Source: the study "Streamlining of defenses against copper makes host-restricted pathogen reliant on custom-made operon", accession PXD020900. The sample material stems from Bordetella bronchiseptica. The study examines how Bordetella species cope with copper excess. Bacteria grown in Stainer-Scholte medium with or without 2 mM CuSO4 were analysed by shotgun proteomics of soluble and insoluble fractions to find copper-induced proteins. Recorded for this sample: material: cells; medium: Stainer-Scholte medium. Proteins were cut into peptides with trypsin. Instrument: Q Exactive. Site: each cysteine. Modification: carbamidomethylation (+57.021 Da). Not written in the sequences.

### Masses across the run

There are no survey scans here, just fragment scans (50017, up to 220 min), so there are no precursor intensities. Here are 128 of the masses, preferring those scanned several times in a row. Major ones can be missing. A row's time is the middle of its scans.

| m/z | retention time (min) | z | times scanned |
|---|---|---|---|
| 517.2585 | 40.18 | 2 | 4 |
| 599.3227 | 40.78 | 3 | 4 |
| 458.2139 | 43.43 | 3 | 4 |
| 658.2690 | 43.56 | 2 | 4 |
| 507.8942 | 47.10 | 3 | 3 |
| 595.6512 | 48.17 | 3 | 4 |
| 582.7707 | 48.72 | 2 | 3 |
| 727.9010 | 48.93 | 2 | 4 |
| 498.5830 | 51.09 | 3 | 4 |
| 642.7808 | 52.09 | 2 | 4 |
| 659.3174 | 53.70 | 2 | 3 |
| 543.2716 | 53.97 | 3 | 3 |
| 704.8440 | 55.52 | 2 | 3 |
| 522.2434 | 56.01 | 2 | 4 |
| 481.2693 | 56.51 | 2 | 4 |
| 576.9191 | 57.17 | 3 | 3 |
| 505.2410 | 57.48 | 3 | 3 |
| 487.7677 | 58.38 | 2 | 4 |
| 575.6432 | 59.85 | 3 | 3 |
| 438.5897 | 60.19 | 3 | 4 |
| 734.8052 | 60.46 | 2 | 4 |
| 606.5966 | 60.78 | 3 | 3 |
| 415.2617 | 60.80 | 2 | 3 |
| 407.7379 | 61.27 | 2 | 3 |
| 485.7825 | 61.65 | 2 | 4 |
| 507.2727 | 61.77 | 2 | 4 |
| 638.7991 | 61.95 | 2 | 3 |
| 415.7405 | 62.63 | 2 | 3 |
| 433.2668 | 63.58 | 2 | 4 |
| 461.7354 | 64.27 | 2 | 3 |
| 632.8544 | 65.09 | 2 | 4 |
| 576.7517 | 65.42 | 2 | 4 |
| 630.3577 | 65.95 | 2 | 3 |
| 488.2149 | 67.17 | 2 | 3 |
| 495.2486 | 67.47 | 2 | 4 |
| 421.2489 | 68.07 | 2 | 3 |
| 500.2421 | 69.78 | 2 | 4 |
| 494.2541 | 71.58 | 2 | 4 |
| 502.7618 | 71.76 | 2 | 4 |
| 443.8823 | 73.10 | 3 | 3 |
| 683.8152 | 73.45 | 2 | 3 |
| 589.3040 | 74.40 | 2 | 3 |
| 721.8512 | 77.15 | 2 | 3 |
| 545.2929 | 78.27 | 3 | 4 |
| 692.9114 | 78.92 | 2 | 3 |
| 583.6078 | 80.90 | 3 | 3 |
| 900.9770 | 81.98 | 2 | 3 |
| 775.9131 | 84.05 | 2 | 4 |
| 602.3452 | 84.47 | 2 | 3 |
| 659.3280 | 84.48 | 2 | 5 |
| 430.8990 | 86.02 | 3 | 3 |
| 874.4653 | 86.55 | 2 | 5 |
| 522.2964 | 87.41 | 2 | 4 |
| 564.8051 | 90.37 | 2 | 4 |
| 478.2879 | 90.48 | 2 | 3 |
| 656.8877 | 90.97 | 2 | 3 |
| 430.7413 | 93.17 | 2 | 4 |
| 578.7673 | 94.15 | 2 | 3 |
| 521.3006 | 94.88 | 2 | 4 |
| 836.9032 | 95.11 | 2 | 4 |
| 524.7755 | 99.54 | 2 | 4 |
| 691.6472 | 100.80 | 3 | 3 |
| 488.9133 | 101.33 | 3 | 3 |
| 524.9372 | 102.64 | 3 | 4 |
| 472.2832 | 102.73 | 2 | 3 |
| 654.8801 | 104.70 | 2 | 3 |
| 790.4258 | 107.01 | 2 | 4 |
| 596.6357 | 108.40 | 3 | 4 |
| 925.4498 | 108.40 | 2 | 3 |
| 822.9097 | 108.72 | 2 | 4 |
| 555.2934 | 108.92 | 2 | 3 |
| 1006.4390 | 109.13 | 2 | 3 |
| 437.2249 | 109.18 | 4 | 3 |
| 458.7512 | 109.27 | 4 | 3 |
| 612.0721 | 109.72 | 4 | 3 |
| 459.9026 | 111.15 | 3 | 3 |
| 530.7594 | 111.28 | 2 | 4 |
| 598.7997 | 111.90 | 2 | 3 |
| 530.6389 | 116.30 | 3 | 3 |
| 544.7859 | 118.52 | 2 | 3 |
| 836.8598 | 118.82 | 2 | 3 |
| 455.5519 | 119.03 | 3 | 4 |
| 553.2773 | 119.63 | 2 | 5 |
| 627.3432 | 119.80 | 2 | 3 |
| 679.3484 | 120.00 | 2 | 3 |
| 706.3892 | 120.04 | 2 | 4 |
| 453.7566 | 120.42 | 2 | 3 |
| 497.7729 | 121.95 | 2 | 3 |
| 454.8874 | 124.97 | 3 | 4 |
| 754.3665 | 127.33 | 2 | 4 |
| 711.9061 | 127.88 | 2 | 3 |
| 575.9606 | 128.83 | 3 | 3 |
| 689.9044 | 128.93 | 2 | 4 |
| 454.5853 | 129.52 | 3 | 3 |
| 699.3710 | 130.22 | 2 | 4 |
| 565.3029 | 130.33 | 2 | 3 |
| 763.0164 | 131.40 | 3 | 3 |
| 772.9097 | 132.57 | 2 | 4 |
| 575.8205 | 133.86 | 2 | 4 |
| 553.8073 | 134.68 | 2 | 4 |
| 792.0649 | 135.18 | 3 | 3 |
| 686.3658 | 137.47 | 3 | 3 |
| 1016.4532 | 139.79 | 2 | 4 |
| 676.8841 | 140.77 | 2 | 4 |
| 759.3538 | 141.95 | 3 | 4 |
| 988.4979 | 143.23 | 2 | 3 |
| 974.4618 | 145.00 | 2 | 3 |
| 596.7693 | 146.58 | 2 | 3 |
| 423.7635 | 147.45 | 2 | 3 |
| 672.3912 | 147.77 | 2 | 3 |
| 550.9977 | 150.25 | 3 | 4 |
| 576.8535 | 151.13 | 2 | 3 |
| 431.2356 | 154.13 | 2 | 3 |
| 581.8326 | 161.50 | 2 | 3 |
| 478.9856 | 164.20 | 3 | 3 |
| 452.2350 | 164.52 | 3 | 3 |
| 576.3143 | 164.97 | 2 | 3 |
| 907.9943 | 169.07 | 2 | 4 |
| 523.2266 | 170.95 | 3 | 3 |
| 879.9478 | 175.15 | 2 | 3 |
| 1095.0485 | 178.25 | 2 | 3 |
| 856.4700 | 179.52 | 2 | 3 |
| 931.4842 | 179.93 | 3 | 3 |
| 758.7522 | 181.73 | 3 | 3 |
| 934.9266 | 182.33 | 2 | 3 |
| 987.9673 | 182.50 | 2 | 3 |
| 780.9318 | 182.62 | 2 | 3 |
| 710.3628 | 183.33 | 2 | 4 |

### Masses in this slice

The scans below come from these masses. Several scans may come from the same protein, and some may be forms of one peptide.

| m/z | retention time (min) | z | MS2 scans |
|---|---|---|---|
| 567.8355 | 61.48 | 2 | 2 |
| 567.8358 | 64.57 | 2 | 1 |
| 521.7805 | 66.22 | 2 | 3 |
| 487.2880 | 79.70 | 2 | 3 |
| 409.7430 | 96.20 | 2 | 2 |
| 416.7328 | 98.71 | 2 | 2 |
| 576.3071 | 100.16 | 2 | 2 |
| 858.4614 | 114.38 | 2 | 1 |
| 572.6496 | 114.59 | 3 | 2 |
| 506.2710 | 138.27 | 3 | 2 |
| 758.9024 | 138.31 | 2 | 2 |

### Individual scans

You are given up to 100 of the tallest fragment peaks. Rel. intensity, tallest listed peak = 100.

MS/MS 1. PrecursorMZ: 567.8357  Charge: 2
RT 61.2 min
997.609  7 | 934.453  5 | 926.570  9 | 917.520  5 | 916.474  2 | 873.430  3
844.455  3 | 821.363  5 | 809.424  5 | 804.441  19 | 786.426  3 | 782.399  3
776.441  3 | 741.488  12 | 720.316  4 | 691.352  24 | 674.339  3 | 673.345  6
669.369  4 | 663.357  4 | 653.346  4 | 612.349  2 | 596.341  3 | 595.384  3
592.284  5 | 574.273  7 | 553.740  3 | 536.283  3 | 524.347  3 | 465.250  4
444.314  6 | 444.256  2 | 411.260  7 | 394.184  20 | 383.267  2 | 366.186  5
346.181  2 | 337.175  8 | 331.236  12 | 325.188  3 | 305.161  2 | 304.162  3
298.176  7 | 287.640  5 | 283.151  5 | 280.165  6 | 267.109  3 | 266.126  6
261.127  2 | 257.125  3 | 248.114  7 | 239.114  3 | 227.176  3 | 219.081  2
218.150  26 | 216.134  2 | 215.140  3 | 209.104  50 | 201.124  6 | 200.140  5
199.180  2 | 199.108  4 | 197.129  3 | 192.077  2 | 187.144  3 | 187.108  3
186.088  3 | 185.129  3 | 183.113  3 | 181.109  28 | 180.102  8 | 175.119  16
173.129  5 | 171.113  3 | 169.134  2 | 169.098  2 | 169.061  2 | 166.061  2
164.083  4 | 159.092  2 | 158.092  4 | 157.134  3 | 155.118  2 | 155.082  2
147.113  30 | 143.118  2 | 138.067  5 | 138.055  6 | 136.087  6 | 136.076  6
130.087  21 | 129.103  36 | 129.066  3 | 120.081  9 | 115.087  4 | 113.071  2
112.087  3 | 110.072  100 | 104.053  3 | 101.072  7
Peak identities: 147.11 [y1], 218.15 [y2], 331.24 [y3], 444.31 [y4], 741.49 [y7], 926.57 [y9], 997.61 [y10], 209.10 [b2], 266.13 [b3], 394.18 [b4], 592.28 [b6], 691.35 [b7], 346.18 [b7++], 804.44 [b8], 917.52 [b9], 129.10 [y1-H2O], 130.09 [y1-NH3], 200.14 [y2-H2O], 201.12 [y2-NH3], 248.11 [b3-H2O], 574.27 [b6-H2O], 287.64 [b6-H2O++], 673.35 [b7-H2O], 337.18 [b7-H2O++], 786.43 [b8-H2O], 181.11 [a2], 366.19 [a4], 663.36 [a7], 776.44 [a8], 129.07 [int(AG)], 157.13 [int(LA-CO)], 158.09 [int(GQ-CO)], 171.11 [int(PT-CO)], 185.13 [int(LA)], 186.09 [int(GQ)], 199.11 [int(PT)], 199.18 [int(IL-CO)], 227.18 [int(IL)], 257.13 [int(AGQ)], 280.17 [int(PTV-H2O)], 298.18 [int(PTV)], 411.26 [int(PTVI)], 524.35 [int(PTVIL)], 595.38 [int(PTVILA)], 101.07 [imm. Q], 110.07 [imm. H]
Best match: HAGQPTVILAK (0.99)
Source protein: Pyruvate dehydrogenase E1 component (aceE, A0ABR4RFW5)

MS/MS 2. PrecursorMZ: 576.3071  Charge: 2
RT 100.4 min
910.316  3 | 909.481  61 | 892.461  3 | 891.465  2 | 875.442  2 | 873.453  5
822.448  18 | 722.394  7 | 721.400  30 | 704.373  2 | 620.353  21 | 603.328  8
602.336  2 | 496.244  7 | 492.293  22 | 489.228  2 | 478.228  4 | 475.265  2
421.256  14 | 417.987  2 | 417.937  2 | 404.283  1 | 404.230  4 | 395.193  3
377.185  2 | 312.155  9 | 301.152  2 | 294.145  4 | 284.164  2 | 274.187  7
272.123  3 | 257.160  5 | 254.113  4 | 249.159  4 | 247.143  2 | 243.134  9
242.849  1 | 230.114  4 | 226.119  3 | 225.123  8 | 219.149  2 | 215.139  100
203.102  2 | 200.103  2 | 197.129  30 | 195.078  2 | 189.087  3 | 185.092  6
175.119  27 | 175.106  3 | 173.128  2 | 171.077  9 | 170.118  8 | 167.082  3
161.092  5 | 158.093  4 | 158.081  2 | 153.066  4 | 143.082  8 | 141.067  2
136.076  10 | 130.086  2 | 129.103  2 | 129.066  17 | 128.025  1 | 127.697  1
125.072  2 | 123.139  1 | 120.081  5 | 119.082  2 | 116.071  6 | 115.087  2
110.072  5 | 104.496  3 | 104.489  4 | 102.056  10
Peak identities: 175.12 [y1], 274.19 [y2], 421.26 [y3], 492.29 [y4], 620.35 [y5], 721.40 [y6], 822.45 [y7], 909.48 [y8], 243.13 [b2], 158.09 [y1-NH3], 257.16 [y2-NH3], 404.23 [y3-NH3], 475.27 [y4-NH3], 603.33 [y5-NH3], 704.37 [y6-NH3], 891.47 [y8-H2O], 892.46 [y8-NH3], 225.12 [b2-H2O], 312.16 [b3-H2O], 102.06 [a1], 215.14 [a2], 161.09 [int(ST-CO)], 171.08 [int(ST-H2O)], 175.11 [int(TT-CO)], 185.09 [int(TT-H2O)], 189.09 [int(ST)], 200.10 [int(QA)], 203.10 [int(TT)], 219.15 [int(FV-CO)], 230.11 [int(TQ)], 247.14 [int(FV)], 301.15 [int(TQA)], 120.08 [imm. F]
Best match: EISTTQAFVR (0.99)
Source protein: Pyruvate dehydrogenase E1 component (aceE, A0ABR4RFW5)

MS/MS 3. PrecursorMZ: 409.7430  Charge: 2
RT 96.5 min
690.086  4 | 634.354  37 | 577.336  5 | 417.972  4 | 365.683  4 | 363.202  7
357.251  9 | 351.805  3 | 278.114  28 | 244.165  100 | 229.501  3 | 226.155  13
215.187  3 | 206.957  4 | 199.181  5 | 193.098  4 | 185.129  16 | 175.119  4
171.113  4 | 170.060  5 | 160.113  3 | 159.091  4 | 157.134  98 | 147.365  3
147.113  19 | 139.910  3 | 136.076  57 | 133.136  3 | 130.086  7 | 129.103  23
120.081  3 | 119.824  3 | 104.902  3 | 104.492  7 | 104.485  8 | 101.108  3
Peak identities: 147.11 [y1], 244.17 [y2], 357.25 [y3], 577.34 [y5], 634.35 [y6], 185.13 [b2], 129.10 [y1-H2O], 130.09 [y1-NH3], 226.16 [y2-H2O], 157.13 [a2], 171.11 [int(LG)], 278.11 [int(GGY)], 101.11 [imm. K], 136.08 [imm. Y]
Best match: ALGGYLPK (0.99)
Source protein: Pyruvate dehydrogenase E1 component (aceE, A0ABR4RFW5)

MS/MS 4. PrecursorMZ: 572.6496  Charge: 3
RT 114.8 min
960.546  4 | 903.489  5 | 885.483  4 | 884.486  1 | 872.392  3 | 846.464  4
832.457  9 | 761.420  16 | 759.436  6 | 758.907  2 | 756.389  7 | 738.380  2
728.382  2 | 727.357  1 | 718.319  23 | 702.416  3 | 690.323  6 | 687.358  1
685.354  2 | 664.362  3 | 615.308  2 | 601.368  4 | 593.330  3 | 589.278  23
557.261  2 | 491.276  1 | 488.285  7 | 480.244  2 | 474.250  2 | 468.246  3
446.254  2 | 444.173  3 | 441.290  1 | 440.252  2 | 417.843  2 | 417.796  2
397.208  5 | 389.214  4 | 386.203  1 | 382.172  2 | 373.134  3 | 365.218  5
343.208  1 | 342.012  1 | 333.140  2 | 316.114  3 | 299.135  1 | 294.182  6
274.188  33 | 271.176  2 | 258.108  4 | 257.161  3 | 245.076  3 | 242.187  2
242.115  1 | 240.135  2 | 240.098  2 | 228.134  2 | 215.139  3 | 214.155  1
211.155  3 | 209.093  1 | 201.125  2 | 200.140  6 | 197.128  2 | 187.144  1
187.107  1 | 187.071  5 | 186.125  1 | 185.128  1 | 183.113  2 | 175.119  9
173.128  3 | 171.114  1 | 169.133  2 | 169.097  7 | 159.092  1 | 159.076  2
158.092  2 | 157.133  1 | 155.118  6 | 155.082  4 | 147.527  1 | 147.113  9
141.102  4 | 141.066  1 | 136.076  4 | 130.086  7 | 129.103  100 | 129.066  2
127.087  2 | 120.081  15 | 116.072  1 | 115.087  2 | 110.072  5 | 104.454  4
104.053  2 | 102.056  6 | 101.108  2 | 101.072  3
Peak identities: 147.11 [y1], 294.18 [y2], 365.22 [y3], 183.11 [y3++], 480.24 [y4], 593.33 [y5], 664.36 [y6], 761.42 [y7], 832.46 [y8], 960.55 [y9], 758.91 [y14++], 200.14 [b2], 271.18 [b3], 386.20 [b4], 756.39 [b7], 884.49 [b8], 129.10 [y1-H2O], 130.09 [y1-NH3], 127.09 [b3-H2O++], 738.38 [b7-H2O], 240.14 [int(APA)], 316.11 [int(ADE)], 373.13 [int(DEQ)], 397.21 [int(PALD)], 444.17 [int(ADEQ)], 468.25 [int(PALDA)], 101.07 [imm. Q], 101.11 [imm. K], 102.06 [imm. E], 120.08 [imm. F]
Best match: AKADEQLKAPALDAFK (0.99)
Source protein: Pyruvate dehydrogenase E1 component (aceE, A0ABR4RFW5)
Apparently also in the isolation window: RVSMDEPGSGTLVDVR [z=3] - 175.12 [y1], 274.19 [y2], 343.21 [b3], 389.21 [y3], 474.25 [b4], 488.29 [y4], 589.28 [b5], 601.37 [y5], 702.42 [y6], 718.32 [b6], 759.44 [y7], 846.46 [y8], 872.39 [b8], 903.49 [y9]

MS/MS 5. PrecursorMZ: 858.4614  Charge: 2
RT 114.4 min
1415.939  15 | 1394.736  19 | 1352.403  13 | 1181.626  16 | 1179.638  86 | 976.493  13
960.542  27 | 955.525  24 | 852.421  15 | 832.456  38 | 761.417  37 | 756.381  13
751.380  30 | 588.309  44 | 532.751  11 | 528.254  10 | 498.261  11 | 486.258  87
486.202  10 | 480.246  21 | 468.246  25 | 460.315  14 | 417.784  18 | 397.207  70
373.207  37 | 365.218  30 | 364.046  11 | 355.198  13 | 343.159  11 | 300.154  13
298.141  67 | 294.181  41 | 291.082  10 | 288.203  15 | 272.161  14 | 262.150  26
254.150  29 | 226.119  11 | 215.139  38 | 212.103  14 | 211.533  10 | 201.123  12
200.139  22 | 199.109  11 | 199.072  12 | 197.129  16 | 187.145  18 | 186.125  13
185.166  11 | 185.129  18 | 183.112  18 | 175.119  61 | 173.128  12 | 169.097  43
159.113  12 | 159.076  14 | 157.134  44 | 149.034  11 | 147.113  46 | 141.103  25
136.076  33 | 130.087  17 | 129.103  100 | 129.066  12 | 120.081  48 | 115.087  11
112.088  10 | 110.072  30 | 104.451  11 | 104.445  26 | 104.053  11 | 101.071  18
The same neutral mass as scan 4, at another charge and at about the same time. The peaks in common include that scan's b7, y1, y2, y3, y4, y7, y8 and y9.
Peak identities: 147.11 [y1], 294.18 [y2], 365.22 [y3], 480.25 [y4], 761.42 [y7], 832.46 [y8], 960.54 [y9], 200.14 [b2], 756.38 [b7], 955.53 [b9], 129.10 [y1-H2O], 130.09 [y1-NH3], 183.11 [b2-NH3], 254.15 [b3-NH3], 300.15 [int(ALD)], 397.21 [int(PALD)], 468.25 [int(PALDA)], 101.07 [imm. Q], 120.08 [imm. F]
Best match: AKADEQLKAPALDAFK (0.90)
Source protein: Pyruvate dehydrogenase E1 component (aceE, A0ABR4RFW5)

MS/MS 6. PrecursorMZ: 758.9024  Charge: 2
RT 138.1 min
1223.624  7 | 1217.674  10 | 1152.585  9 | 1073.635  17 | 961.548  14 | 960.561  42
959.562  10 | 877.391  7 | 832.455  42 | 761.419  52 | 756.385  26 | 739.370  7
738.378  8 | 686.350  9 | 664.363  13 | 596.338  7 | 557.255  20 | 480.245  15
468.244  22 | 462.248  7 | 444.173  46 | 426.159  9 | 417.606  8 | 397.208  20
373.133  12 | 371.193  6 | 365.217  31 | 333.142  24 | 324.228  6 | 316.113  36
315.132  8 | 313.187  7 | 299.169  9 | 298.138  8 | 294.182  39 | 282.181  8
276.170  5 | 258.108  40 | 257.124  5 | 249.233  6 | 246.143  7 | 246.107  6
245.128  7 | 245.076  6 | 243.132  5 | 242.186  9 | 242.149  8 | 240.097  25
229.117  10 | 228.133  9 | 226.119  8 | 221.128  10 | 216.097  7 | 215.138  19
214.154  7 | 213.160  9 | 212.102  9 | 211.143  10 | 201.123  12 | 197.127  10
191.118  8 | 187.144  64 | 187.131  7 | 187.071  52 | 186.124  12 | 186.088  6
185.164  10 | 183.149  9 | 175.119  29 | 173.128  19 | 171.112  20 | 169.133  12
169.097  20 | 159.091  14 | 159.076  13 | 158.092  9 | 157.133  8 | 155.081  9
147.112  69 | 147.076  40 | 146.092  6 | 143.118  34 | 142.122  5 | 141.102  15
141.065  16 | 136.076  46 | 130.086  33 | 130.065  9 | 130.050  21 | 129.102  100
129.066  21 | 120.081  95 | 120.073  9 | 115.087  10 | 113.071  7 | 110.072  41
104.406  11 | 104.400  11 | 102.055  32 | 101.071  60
Compared with scan 5, the neutral mass is about 199.12 Da lighter. Shared peaks include scan 5's y1, y2, y3, y4, y7 and y8. Shifted by that mass: scan 5's b7 to 557.26 (b5 here).
Peak identities: 147.11 [y1], 294.18 [y2], 365.22 [y3], 480.25 [y4], 664.36 [y6], 761.42 [y7], 832.46 [y8], 1073.64 [y10], 187.07 [b2], 316.11 [b3], 444.17 [b4], 557.26 [b5], 756.39 [b7], 1152.59 [b11], 1223.62 [b12], 129.10 [y1-H2O], 130.09 [y1-NH3], 276.17 [y2-H2O], 426.16 [b4-H2O], 738.38 [b7-H2O], 159.08 [a2], 282.18 [int(PAL)], 371.19 [int(EQL)], 373.13 [int(DEQ)], 397.21 [int(PALD)], 468.24 [int(PALDA)], 101.07 [imm. Q], 102.06 [imm. E], 120.08 [imm. F]
Best match: ADEQLKAPALDAFK (0.99)
Source protein: Pyruvate dehydrogenase E1 component (aceE, A0ABR4RFW5)

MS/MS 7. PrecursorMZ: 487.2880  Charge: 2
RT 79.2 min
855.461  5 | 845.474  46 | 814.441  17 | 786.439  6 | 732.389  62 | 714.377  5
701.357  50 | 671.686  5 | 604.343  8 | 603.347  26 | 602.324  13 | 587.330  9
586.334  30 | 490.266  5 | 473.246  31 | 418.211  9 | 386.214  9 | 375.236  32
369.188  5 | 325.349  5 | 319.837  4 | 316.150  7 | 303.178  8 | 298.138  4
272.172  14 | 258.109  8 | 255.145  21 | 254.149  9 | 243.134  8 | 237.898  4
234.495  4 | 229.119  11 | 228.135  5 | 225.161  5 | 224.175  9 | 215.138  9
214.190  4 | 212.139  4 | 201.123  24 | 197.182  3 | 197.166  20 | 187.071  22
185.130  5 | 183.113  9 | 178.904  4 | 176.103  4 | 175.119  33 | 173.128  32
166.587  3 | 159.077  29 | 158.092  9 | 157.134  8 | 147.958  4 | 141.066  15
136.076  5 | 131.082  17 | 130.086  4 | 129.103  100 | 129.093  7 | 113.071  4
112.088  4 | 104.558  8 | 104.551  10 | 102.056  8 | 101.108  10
Peak identities: 175.12 [y1], 375.24 [y3], 490.27 [y4], 603.35 [y5], 732.39 [y6], 845.47 [y7], 158.09 [y1-NH3], 714.38 [y6-H2O], 224.18 [b2-H2O], 225.16 [b2-NH3], 101.11 [a1], 214.19 [a2], 298.14 [int(LDS-H2O)], 316.15 [int(LDS)], 102.06 [imm. E], 112.09 [imm. R-NH3]
Best match: KLELDSIR (0.99)
Source protein: Pyruvate dehydrogenase E1 component (aceE, A0ABR4RFW5)
Apparently also in the isolation window: ASLDLSNPR [z=2] - 159.08 [b2], 272.17 [y2], 386.21 [y3], 473.25 [y4], 586.33 [y5], 701.36 [y6], 814.44 [y7]

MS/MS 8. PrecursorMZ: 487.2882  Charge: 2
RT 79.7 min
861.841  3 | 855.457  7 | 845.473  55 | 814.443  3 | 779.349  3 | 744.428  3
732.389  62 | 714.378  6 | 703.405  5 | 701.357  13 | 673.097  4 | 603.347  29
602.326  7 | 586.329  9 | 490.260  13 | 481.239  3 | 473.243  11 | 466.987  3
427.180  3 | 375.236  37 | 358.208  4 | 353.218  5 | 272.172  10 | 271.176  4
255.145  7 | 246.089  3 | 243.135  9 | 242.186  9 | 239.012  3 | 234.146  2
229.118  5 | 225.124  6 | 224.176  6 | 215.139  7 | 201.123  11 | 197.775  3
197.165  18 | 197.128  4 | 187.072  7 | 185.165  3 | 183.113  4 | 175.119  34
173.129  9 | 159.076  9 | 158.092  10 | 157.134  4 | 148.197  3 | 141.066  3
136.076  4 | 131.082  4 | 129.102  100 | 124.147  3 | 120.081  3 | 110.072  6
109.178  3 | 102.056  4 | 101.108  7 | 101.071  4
Same precursor as scan 7. The peaks in common include scan 7's y1, y3, y4, y5, y6 and y7.
Peak identities: 175.12 [y1], 375.24 [y3], 490.26 [y4], 603.35 [y5], 732.39 [y6], 845.47 [y7], 242.19 [b2], 158.09 [y1-NH3], 271.18 [y2-NH3], 358.21 [y3-NH3], 714.38 [y6-H2O], 224.18 [b2-H2O], 353.22 [b3-H2O], 234.15 [b4-NH3++], 101.11 [a1], 173.13 [int(SI-CO)], 183.11 [int(SI-H2O)], 201.12 [int(SI)], 215.14 [int(LE-CO)], 225.12 [int(LE-H2O)], 229.12 [int(LD)], 243.14 [int(LE)], 102.06 [imm. E]
Best match: KLELDSIR (0.99)
Source protein: Pyruvate dehydrogenase E1 component (aceE, A0ABR4RFW5)

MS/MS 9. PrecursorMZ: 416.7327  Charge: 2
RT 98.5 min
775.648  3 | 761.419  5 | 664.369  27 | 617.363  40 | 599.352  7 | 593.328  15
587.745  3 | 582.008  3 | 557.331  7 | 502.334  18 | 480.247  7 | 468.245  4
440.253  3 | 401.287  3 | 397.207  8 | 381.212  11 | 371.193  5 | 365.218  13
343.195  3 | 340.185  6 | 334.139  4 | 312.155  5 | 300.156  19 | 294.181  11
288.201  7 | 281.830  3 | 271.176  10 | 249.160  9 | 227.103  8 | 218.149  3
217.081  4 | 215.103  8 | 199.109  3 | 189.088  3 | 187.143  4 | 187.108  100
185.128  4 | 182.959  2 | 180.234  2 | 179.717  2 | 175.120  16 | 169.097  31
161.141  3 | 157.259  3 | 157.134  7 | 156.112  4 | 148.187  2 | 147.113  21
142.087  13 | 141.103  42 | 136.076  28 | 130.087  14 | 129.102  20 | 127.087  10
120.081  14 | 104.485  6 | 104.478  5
Relative to scan 6, this peptide measures about 684.34 Da lighter. The peaks in common include scan 6's y1, y2, y3, y4, y6 and y7. Moved by the same mass: that scan's b11 to 468.25 (b5 here).
Peak identities: 147.11 [y1], 294.18 [y2], 365.22 [y3], 480.25 [y4], 593.33 [y5], 664.37 [y6], 761.42 [y7], 381.21 [y7++], 169.10 [b2], 468.25 [b5], 129.10 [y1-H2O], 130.09 [y1-NH3], 141.10 [a2], 440.25 [a5], 300.16 [int(ALD)], 334.14 [int(DAF)], 371.19 [int(ALDA)], 397.21 [int(PALD)], 120.08 [imm. F]
Best match: APALDAFK (0.99)
Source protein: Pyruvate dehydrogenase E1 component (aceE, A0ABR4RFW5)

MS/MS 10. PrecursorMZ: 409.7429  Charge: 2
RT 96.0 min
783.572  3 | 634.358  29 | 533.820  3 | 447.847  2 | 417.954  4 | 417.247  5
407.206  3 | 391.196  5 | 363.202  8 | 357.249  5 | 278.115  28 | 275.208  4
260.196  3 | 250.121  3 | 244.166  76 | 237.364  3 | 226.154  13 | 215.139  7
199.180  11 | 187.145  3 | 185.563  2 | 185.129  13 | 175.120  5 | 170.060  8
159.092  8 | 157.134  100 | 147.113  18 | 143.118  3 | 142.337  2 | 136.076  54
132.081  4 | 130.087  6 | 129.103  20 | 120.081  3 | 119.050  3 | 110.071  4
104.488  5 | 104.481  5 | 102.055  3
Same precursor as scan 3. Recurring here: scan 3's b2, y1, y2, y3 and y6.
Peak identities: 147.11 [y1], 244.17 [y2], 357.25 [y3], 634.36 [y6], 185.13 [b2], 129.10 [y1-H2O], 130.09 [y1-NH3], 226.15 [y2-H2O], 157.13 [a2], 278.12 [int(GGY)], 391.20 [int(LGGY)], 136.08 [imm. Y]
Best match: ALGGYLPK (0.95)
Source protein: Pyruvate dehydrogenase E1 component (aceE, A0ABR4RFW5)

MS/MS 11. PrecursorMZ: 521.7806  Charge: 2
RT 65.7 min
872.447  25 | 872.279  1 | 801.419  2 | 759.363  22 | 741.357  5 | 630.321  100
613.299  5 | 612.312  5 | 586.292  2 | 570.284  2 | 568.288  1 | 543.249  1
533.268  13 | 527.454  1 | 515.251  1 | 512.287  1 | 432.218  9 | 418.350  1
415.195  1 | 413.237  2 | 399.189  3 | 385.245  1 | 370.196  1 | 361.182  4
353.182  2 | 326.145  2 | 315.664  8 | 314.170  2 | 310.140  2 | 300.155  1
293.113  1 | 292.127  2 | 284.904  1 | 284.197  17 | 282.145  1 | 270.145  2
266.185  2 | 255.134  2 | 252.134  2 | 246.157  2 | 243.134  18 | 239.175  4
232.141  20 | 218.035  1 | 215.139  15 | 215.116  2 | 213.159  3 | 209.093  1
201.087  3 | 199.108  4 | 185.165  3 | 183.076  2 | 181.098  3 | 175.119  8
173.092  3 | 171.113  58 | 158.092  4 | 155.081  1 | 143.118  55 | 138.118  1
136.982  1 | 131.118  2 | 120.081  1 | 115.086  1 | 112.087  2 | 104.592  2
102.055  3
Peak identities: 175.12 [y1], 232.14 [y2], 361.18 [y3], 432.22 [y4], 533.27 [y5], 630.32 [y6], 315.66 [y6++], 759.36 [y7], 872.45 [y8], 171.11 [b2], 284.20 [b3], 413.24 [b4], 158.09 [y1-NH3], 215.12 [y2-NH3], 415.20 [y4-NH3], 612.31 [y6-H2O], 613.30 [y6-NH3], 741.36 [y7-H2O], 266.19 [b3-H2O], 143.12 [a2], 385.25 [a4], 155.08 [int(TA-H2O)], 173.09 [int(TA)], 181.10 [int(PT-H2O)], 183.08 [int(AE-H2O)], 185.17 [int(VL-CO)], 199.11 [int(PT)], 201.09 [int(AE)], 213.16 [int(VL)], 215.14 [int(LE-CO)], 243.13 [int(LE)], 252.13 [int(PTA-H2O)], 270.15 [int(PTA)], 399.19 [int(EPTA)], 102.06 [imm. E], 112.09 [imm. R-NH3]
Best match: AVLEPTAEGR (0.99)
Source protein: Pyruvate dehydrogenase E1 component (aceE, A0ABR4RFW5)

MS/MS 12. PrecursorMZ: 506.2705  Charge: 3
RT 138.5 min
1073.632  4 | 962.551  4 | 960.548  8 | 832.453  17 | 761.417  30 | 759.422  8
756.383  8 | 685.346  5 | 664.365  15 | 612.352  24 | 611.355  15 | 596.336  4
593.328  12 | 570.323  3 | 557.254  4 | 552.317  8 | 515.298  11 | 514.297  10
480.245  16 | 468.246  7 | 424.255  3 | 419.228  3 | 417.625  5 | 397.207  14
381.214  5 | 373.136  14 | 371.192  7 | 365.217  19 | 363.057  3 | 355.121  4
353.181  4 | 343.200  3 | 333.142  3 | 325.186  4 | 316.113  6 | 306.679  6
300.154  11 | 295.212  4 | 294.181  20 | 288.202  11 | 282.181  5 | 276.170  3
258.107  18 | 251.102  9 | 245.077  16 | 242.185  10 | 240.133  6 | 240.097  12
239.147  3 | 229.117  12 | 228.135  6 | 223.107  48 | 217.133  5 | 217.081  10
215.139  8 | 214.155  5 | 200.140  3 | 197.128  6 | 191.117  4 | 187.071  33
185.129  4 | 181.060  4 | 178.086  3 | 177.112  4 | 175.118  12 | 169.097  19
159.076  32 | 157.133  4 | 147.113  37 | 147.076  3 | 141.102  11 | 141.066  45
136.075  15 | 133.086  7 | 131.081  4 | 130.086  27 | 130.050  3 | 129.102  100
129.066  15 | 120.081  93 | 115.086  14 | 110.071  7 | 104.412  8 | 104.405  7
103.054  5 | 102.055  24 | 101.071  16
Same neutral mass as scan 6, in a different charge state and at about the same time. The peaks in common include scan 6's y1, y2, y3, y4, y6, y7, y8 and y10.
Peak identities: 147.11 [y1], 294.18 [y2], 365.22 [y3], 480.25 [y4], 593.33 [y5], 664.37 [y6], 761.42 [y7], 381.21 [y7++], 832.45 [y8], 960.55 [y9], 1073.63 [y10], 187.07 [b2], 316.11 [b3], 557.25 [b5], 685.35 [b6], 756.38 [b7], 129.10 [y1-H2O], 130.09 [y1-NH3], 276.17 [y2-H2O], 159.08 [a2], 240.13 [int(APA)], 282.18 [int(PAL)], 300.15 [int(ALD)], 353.18 [int(EQL-H2O)], 355.12 [int(DEQ-H2O)], 371.19 [int(EQL)], 373.14 [int(DEQ)], 397.21 [int(PALD)], 468.25 [int(PALDA)], 101.07 [imm. Q], 102.06 [imm. E], 120.08 [imm. F]
Best match: ADEQLKAPALDAFK (0.99)
Source protein: Pyruvate dehydrogenase E1 component (aceE, A0ABR4RFW5)

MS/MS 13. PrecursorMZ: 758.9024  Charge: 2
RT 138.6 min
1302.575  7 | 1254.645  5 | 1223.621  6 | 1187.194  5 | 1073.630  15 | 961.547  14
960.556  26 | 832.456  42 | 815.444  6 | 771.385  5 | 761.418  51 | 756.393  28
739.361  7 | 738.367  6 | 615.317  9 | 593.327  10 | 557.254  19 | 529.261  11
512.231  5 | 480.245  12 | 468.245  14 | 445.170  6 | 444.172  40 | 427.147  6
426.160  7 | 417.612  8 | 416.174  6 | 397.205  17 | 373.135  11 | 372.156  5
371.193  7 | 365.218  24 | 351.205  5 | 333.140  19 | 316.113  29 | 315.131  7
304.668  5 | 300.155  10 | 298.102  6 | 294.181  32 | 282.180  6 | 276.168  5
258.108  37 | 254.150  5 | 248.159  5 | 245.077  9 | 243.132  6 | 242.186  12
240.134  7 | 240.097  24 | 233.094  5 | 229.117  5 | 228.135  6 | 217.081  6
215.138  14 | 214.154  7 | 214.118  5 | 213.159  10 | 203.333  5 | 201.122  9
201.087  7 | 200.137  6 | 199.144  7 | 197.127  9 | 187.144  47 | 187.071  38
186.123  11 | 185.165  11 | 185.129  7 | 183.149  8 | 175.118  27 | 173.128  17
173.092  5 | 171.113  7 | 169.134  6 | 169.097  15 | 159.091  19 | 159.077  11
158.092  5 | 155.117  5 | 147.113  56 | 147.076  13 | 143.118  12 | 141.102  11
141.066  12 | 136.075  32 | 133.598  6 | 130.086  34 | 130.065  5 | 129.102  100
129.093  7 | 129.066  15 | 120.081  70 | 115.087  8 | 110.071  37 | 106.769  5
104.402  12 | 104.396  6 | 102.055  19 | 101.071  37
The same precursor as scan 6. Shared peaks include scan 6's b12, y1, y2, y3, y4, y7, y8 and y10.
Peak identities: 147.11 [y1], 294.18 [y2], 365.22 [y3], 480.25 [y4], 593.33 [y5], 761.42 [y7], 832.46 [y8], 960.56 [y9], 1073.63 [y10], 187.07 [b2], 316.11 [b3], 444.17 [b4], 557.25 [b5], 756.39 [b7], 1223.62 [b12], 129.10 [y1-H2O], 130.09 [y1-NH3], 298.10 [b3-H2O], 426.16 [b4-H2O], 427.15 [b4-NH3], 739.36 [b7-NH3], 159.08 [a2], 529.26 [a5], 240.13 [int(APA)], 282.18 [int(PAL)], 300.16 [int(ALD)], 371.19 [int(EQL)], 373.14 [int(DEQ)], 397.21 [int(PALD)], 468.25 [int(PALDA)], 615.32 [int(PALDAF)], 101.07 [imm. Q], 102.06 [imm. E], 120.08 [imm. F]
Best match: ADEQLKAPALDAFK (0.99)
Source protein: Pyruvate dehydrogenase E1 component (aceE, A0ABR4RFW5)

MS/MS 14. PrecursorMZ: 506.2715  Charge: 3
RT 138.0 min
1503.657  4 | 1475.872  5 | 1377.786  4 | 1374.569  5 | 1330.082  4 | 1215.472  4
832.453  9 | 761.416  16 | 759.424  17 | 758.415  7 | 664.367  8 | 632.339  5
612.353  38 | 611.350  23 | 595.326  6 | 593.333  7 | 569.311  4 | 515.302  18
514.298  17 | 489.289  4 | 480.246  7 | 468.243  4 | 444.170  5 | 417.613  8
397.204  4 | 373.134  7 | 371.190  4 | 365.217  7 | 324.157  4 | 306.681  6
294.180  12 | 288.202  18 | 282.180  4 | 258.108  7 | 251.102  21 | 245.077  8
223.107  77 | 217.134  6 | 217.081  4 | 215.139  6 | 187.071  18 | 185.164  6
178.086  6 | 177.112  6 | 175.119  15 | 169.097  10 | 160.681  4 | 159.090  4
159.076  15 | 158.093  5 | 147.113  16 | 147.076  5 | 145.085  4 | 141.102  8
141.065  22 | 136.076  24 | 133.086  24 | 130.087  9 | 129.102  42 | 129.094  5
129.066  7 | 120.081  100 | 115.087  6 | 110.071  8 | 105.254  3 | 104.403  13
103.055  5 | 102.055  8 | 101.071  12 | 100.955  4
The same neutral mass as scan 6, at another charge and at about the same time. Recurring here: that scan's b4, y1, y2, y3, y4, y6, y7 and y8.
Peak identities: 147.11 [y1], 294.18 [y2], 365.22 [y3], 480.25 [y4], 593.33 [y5], 664.37 [y6], 761.42 [y7], 832.45 [y8], 187.07 [b2], 444.17 [b4], 129.10 [y1-H2O], 130.09 [y1-NH3], 159.08 [a2], 282.18 [int(PAL)], 371.19 [int(EQL)], 373.13 [int(DEQ)], 397.20 [int(PALD)], 468.24 [int(PALDA)], 101.07 [imm. Q], 102.06 [imm. E], 120.08 [imm. F]
Best match: ADEQLKAPALDAFK (0.99)
Source protein: Pyruvate dehydrogenase E1 component (aceE, A0ABR4RFW5)

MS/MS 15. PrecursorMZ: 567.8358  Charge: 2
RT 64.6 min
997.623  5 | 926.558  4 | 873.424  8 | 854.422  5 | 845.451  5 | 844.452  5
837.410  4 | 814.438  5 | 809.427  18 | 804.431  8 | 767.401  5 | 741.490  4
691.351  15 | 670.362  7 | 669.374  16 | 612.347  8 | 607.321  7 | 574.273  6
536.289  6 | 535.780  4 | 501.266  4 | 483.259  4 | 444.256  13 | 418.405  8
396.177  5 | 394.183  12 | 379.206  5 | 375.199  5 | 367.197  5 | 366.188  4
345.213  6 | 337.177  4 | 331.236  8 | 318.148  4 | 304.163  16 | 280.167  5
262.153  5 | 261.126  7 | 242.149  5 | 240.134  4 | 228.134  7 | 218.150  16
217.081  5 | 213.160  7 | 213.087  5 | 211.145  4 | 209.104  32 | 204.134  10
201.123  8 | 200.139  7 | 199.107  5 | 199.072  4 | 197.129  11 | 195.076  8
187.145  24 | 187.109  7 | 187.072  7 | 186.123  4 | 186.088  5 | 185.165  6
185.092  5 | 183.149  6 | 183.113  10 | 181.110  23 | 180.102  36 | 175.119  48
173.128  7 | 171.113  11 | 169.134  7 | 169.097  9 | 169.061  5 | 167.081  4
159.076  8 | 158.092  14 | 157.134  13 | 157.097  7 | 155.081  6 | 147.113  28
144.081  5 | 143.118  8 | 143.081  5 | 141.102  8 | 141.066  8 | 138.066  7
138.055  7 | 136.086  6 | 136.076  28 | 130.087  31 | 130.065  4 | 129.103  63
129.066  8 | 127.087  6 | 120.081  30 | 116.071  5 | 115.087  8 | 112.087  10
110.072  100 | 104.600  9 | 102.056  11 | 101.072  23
Same precursor as scan 1, but 3 min later. Shared peaks include that scan's b7, b8, y1, y2, y3, y7, y9 and y10.
Peak identities: 147.11 [y1], 218.15 [y2], 331.24 [y3], 741.49 [y7], 926.56 [y9], 997.62 [y10], 209.10 [b2], 394.18 [b4], 691.35 [b7], 804.43 [b8], 129.10 [y1-H2O], 130.09 [y1-NH3], 200.14 [y2-H2O], 201.12 [y2-NH3], 574.27 [b6-H2O], 337.18 [b7-H2O++], 181.11 [a2], 366.19 [a4], 101.07 [imm. Q], 110.07 [imm. H]
Best match: HAGQPTVILAK (0.99)
Source protein: Pyruvate dehydrogenase E1 component (aceE, A0ABR4RFW5)

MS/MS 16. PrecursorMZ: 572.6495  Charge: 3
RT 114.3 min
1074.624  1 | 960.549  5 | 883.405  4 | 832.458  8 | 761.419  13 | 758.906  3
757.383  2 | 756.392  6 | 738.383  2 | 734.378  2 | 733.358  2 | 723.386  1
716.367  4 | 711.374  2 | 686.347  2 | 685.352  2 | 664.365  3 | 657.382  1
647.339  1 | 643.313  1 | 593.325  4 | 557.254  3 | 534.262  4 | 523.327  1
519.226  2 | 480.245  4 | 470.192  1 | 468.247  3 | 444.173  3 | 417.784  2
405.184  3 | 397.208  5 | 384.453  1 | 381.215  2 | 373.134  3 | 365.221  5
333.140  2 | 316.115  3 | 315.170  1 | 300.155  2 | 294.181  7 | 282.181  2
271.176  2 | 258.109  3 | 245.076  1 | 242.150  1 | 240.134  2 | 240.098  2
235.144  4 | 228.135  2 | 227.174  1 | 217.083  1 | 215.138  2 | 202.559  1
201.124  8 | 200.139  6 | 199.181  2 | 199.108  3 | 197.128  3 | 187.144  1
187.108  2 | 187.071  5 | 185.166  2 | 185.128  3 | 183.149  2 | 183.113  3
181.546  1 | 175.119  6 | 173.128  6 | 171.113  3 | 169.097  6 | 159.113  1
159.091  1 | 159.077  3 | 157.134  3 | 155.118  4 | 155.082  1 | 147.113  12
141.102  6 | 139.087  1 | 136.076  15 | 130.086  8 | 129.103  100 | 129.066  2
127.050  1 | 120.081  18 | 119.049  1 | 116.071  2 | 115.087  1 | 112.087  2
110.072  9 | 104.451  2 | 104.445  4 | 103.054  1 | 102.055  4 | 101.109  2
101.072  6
The same precursor as scan 4. The peaks in common include that scan's y3++, y4, y5, y6, y7, y8, y9 and y14++.
Peak identities: 147.11 [y1], 294.18 [y2], 365.22 [y3], 183.11 [y3++], 480.25 [y4], 593.33 [y5], 664.37 [y6], 761.42 [y7], 381.22 [y7++], 832.46 [y8], 960.55 [y9], 723.39 [y13++], 758.91 [y14++], 200.14 [b2], 271.18 [b3], 643.31 [b6], 756.39 [b7], 129.10 [y1-H2O], 130.09 [y1-NH3], 647.34 [y6-NH3], 738.38 [b7-H2O], 240.13 [int(APA)], 282.18 [int(PAL)], 300.16 [int(ALD)], 316.12 [int(ADE)], 373.13 [int(DEQ)], 397.21 [int(PALD)], 444.17 [int(ADEQ)], 468.25 [int(PALDA)], 101.07 [imm. Q], 101.11 [imm. K], 102.06 [imm. E], 120.08 [imm. F]
Best match: AKADEQLKAPALDAFK (0.99)
Source protein: Pyruvate dehydrogenase E1 component (aceE, A0ABR4RFW5)

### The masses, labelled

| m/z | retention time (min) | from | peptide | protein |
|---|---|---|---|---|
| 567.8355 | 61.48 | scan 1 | HAGQPTVILAK | aceE |
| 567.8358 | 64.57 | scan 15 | HAGQPTVILAK | aceE |
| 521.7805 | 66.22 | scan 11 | AVLEPTAEGR | aceE |
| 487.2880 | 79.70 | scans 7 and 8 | KLELDSIR | aceE |
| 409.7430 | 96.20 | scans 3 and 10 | ALGGYLPK | aceE |
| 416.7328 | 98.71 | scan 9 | APALDAFK | aceE |
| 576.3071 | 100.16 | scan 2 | EISTTQAFVR | aceE |
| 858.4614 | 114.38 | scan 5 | AKADEQLKAPALDAFK | aceE |
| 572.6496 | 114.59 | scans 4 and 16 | AKADEQLKAPALDAFK | aceE |
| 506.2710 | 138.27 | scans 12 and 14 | ADEQLKAPALDAFK | aceE |
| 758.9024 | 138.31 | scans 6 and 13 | ADEQLKAPALDAFK | aceE |

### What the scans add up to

- Scans 1, 2, 3, 4, 5, 6, 7, 8, 9, 10, 11, 12, 13, 14, 15 and 16: 8 peptides of Pyruvate dehydrogenase E1 component (aceE, A0ABR4RFW5). These scans cover residues 390-400, 422-429, 468-475 and 478-513 of its 901 residues.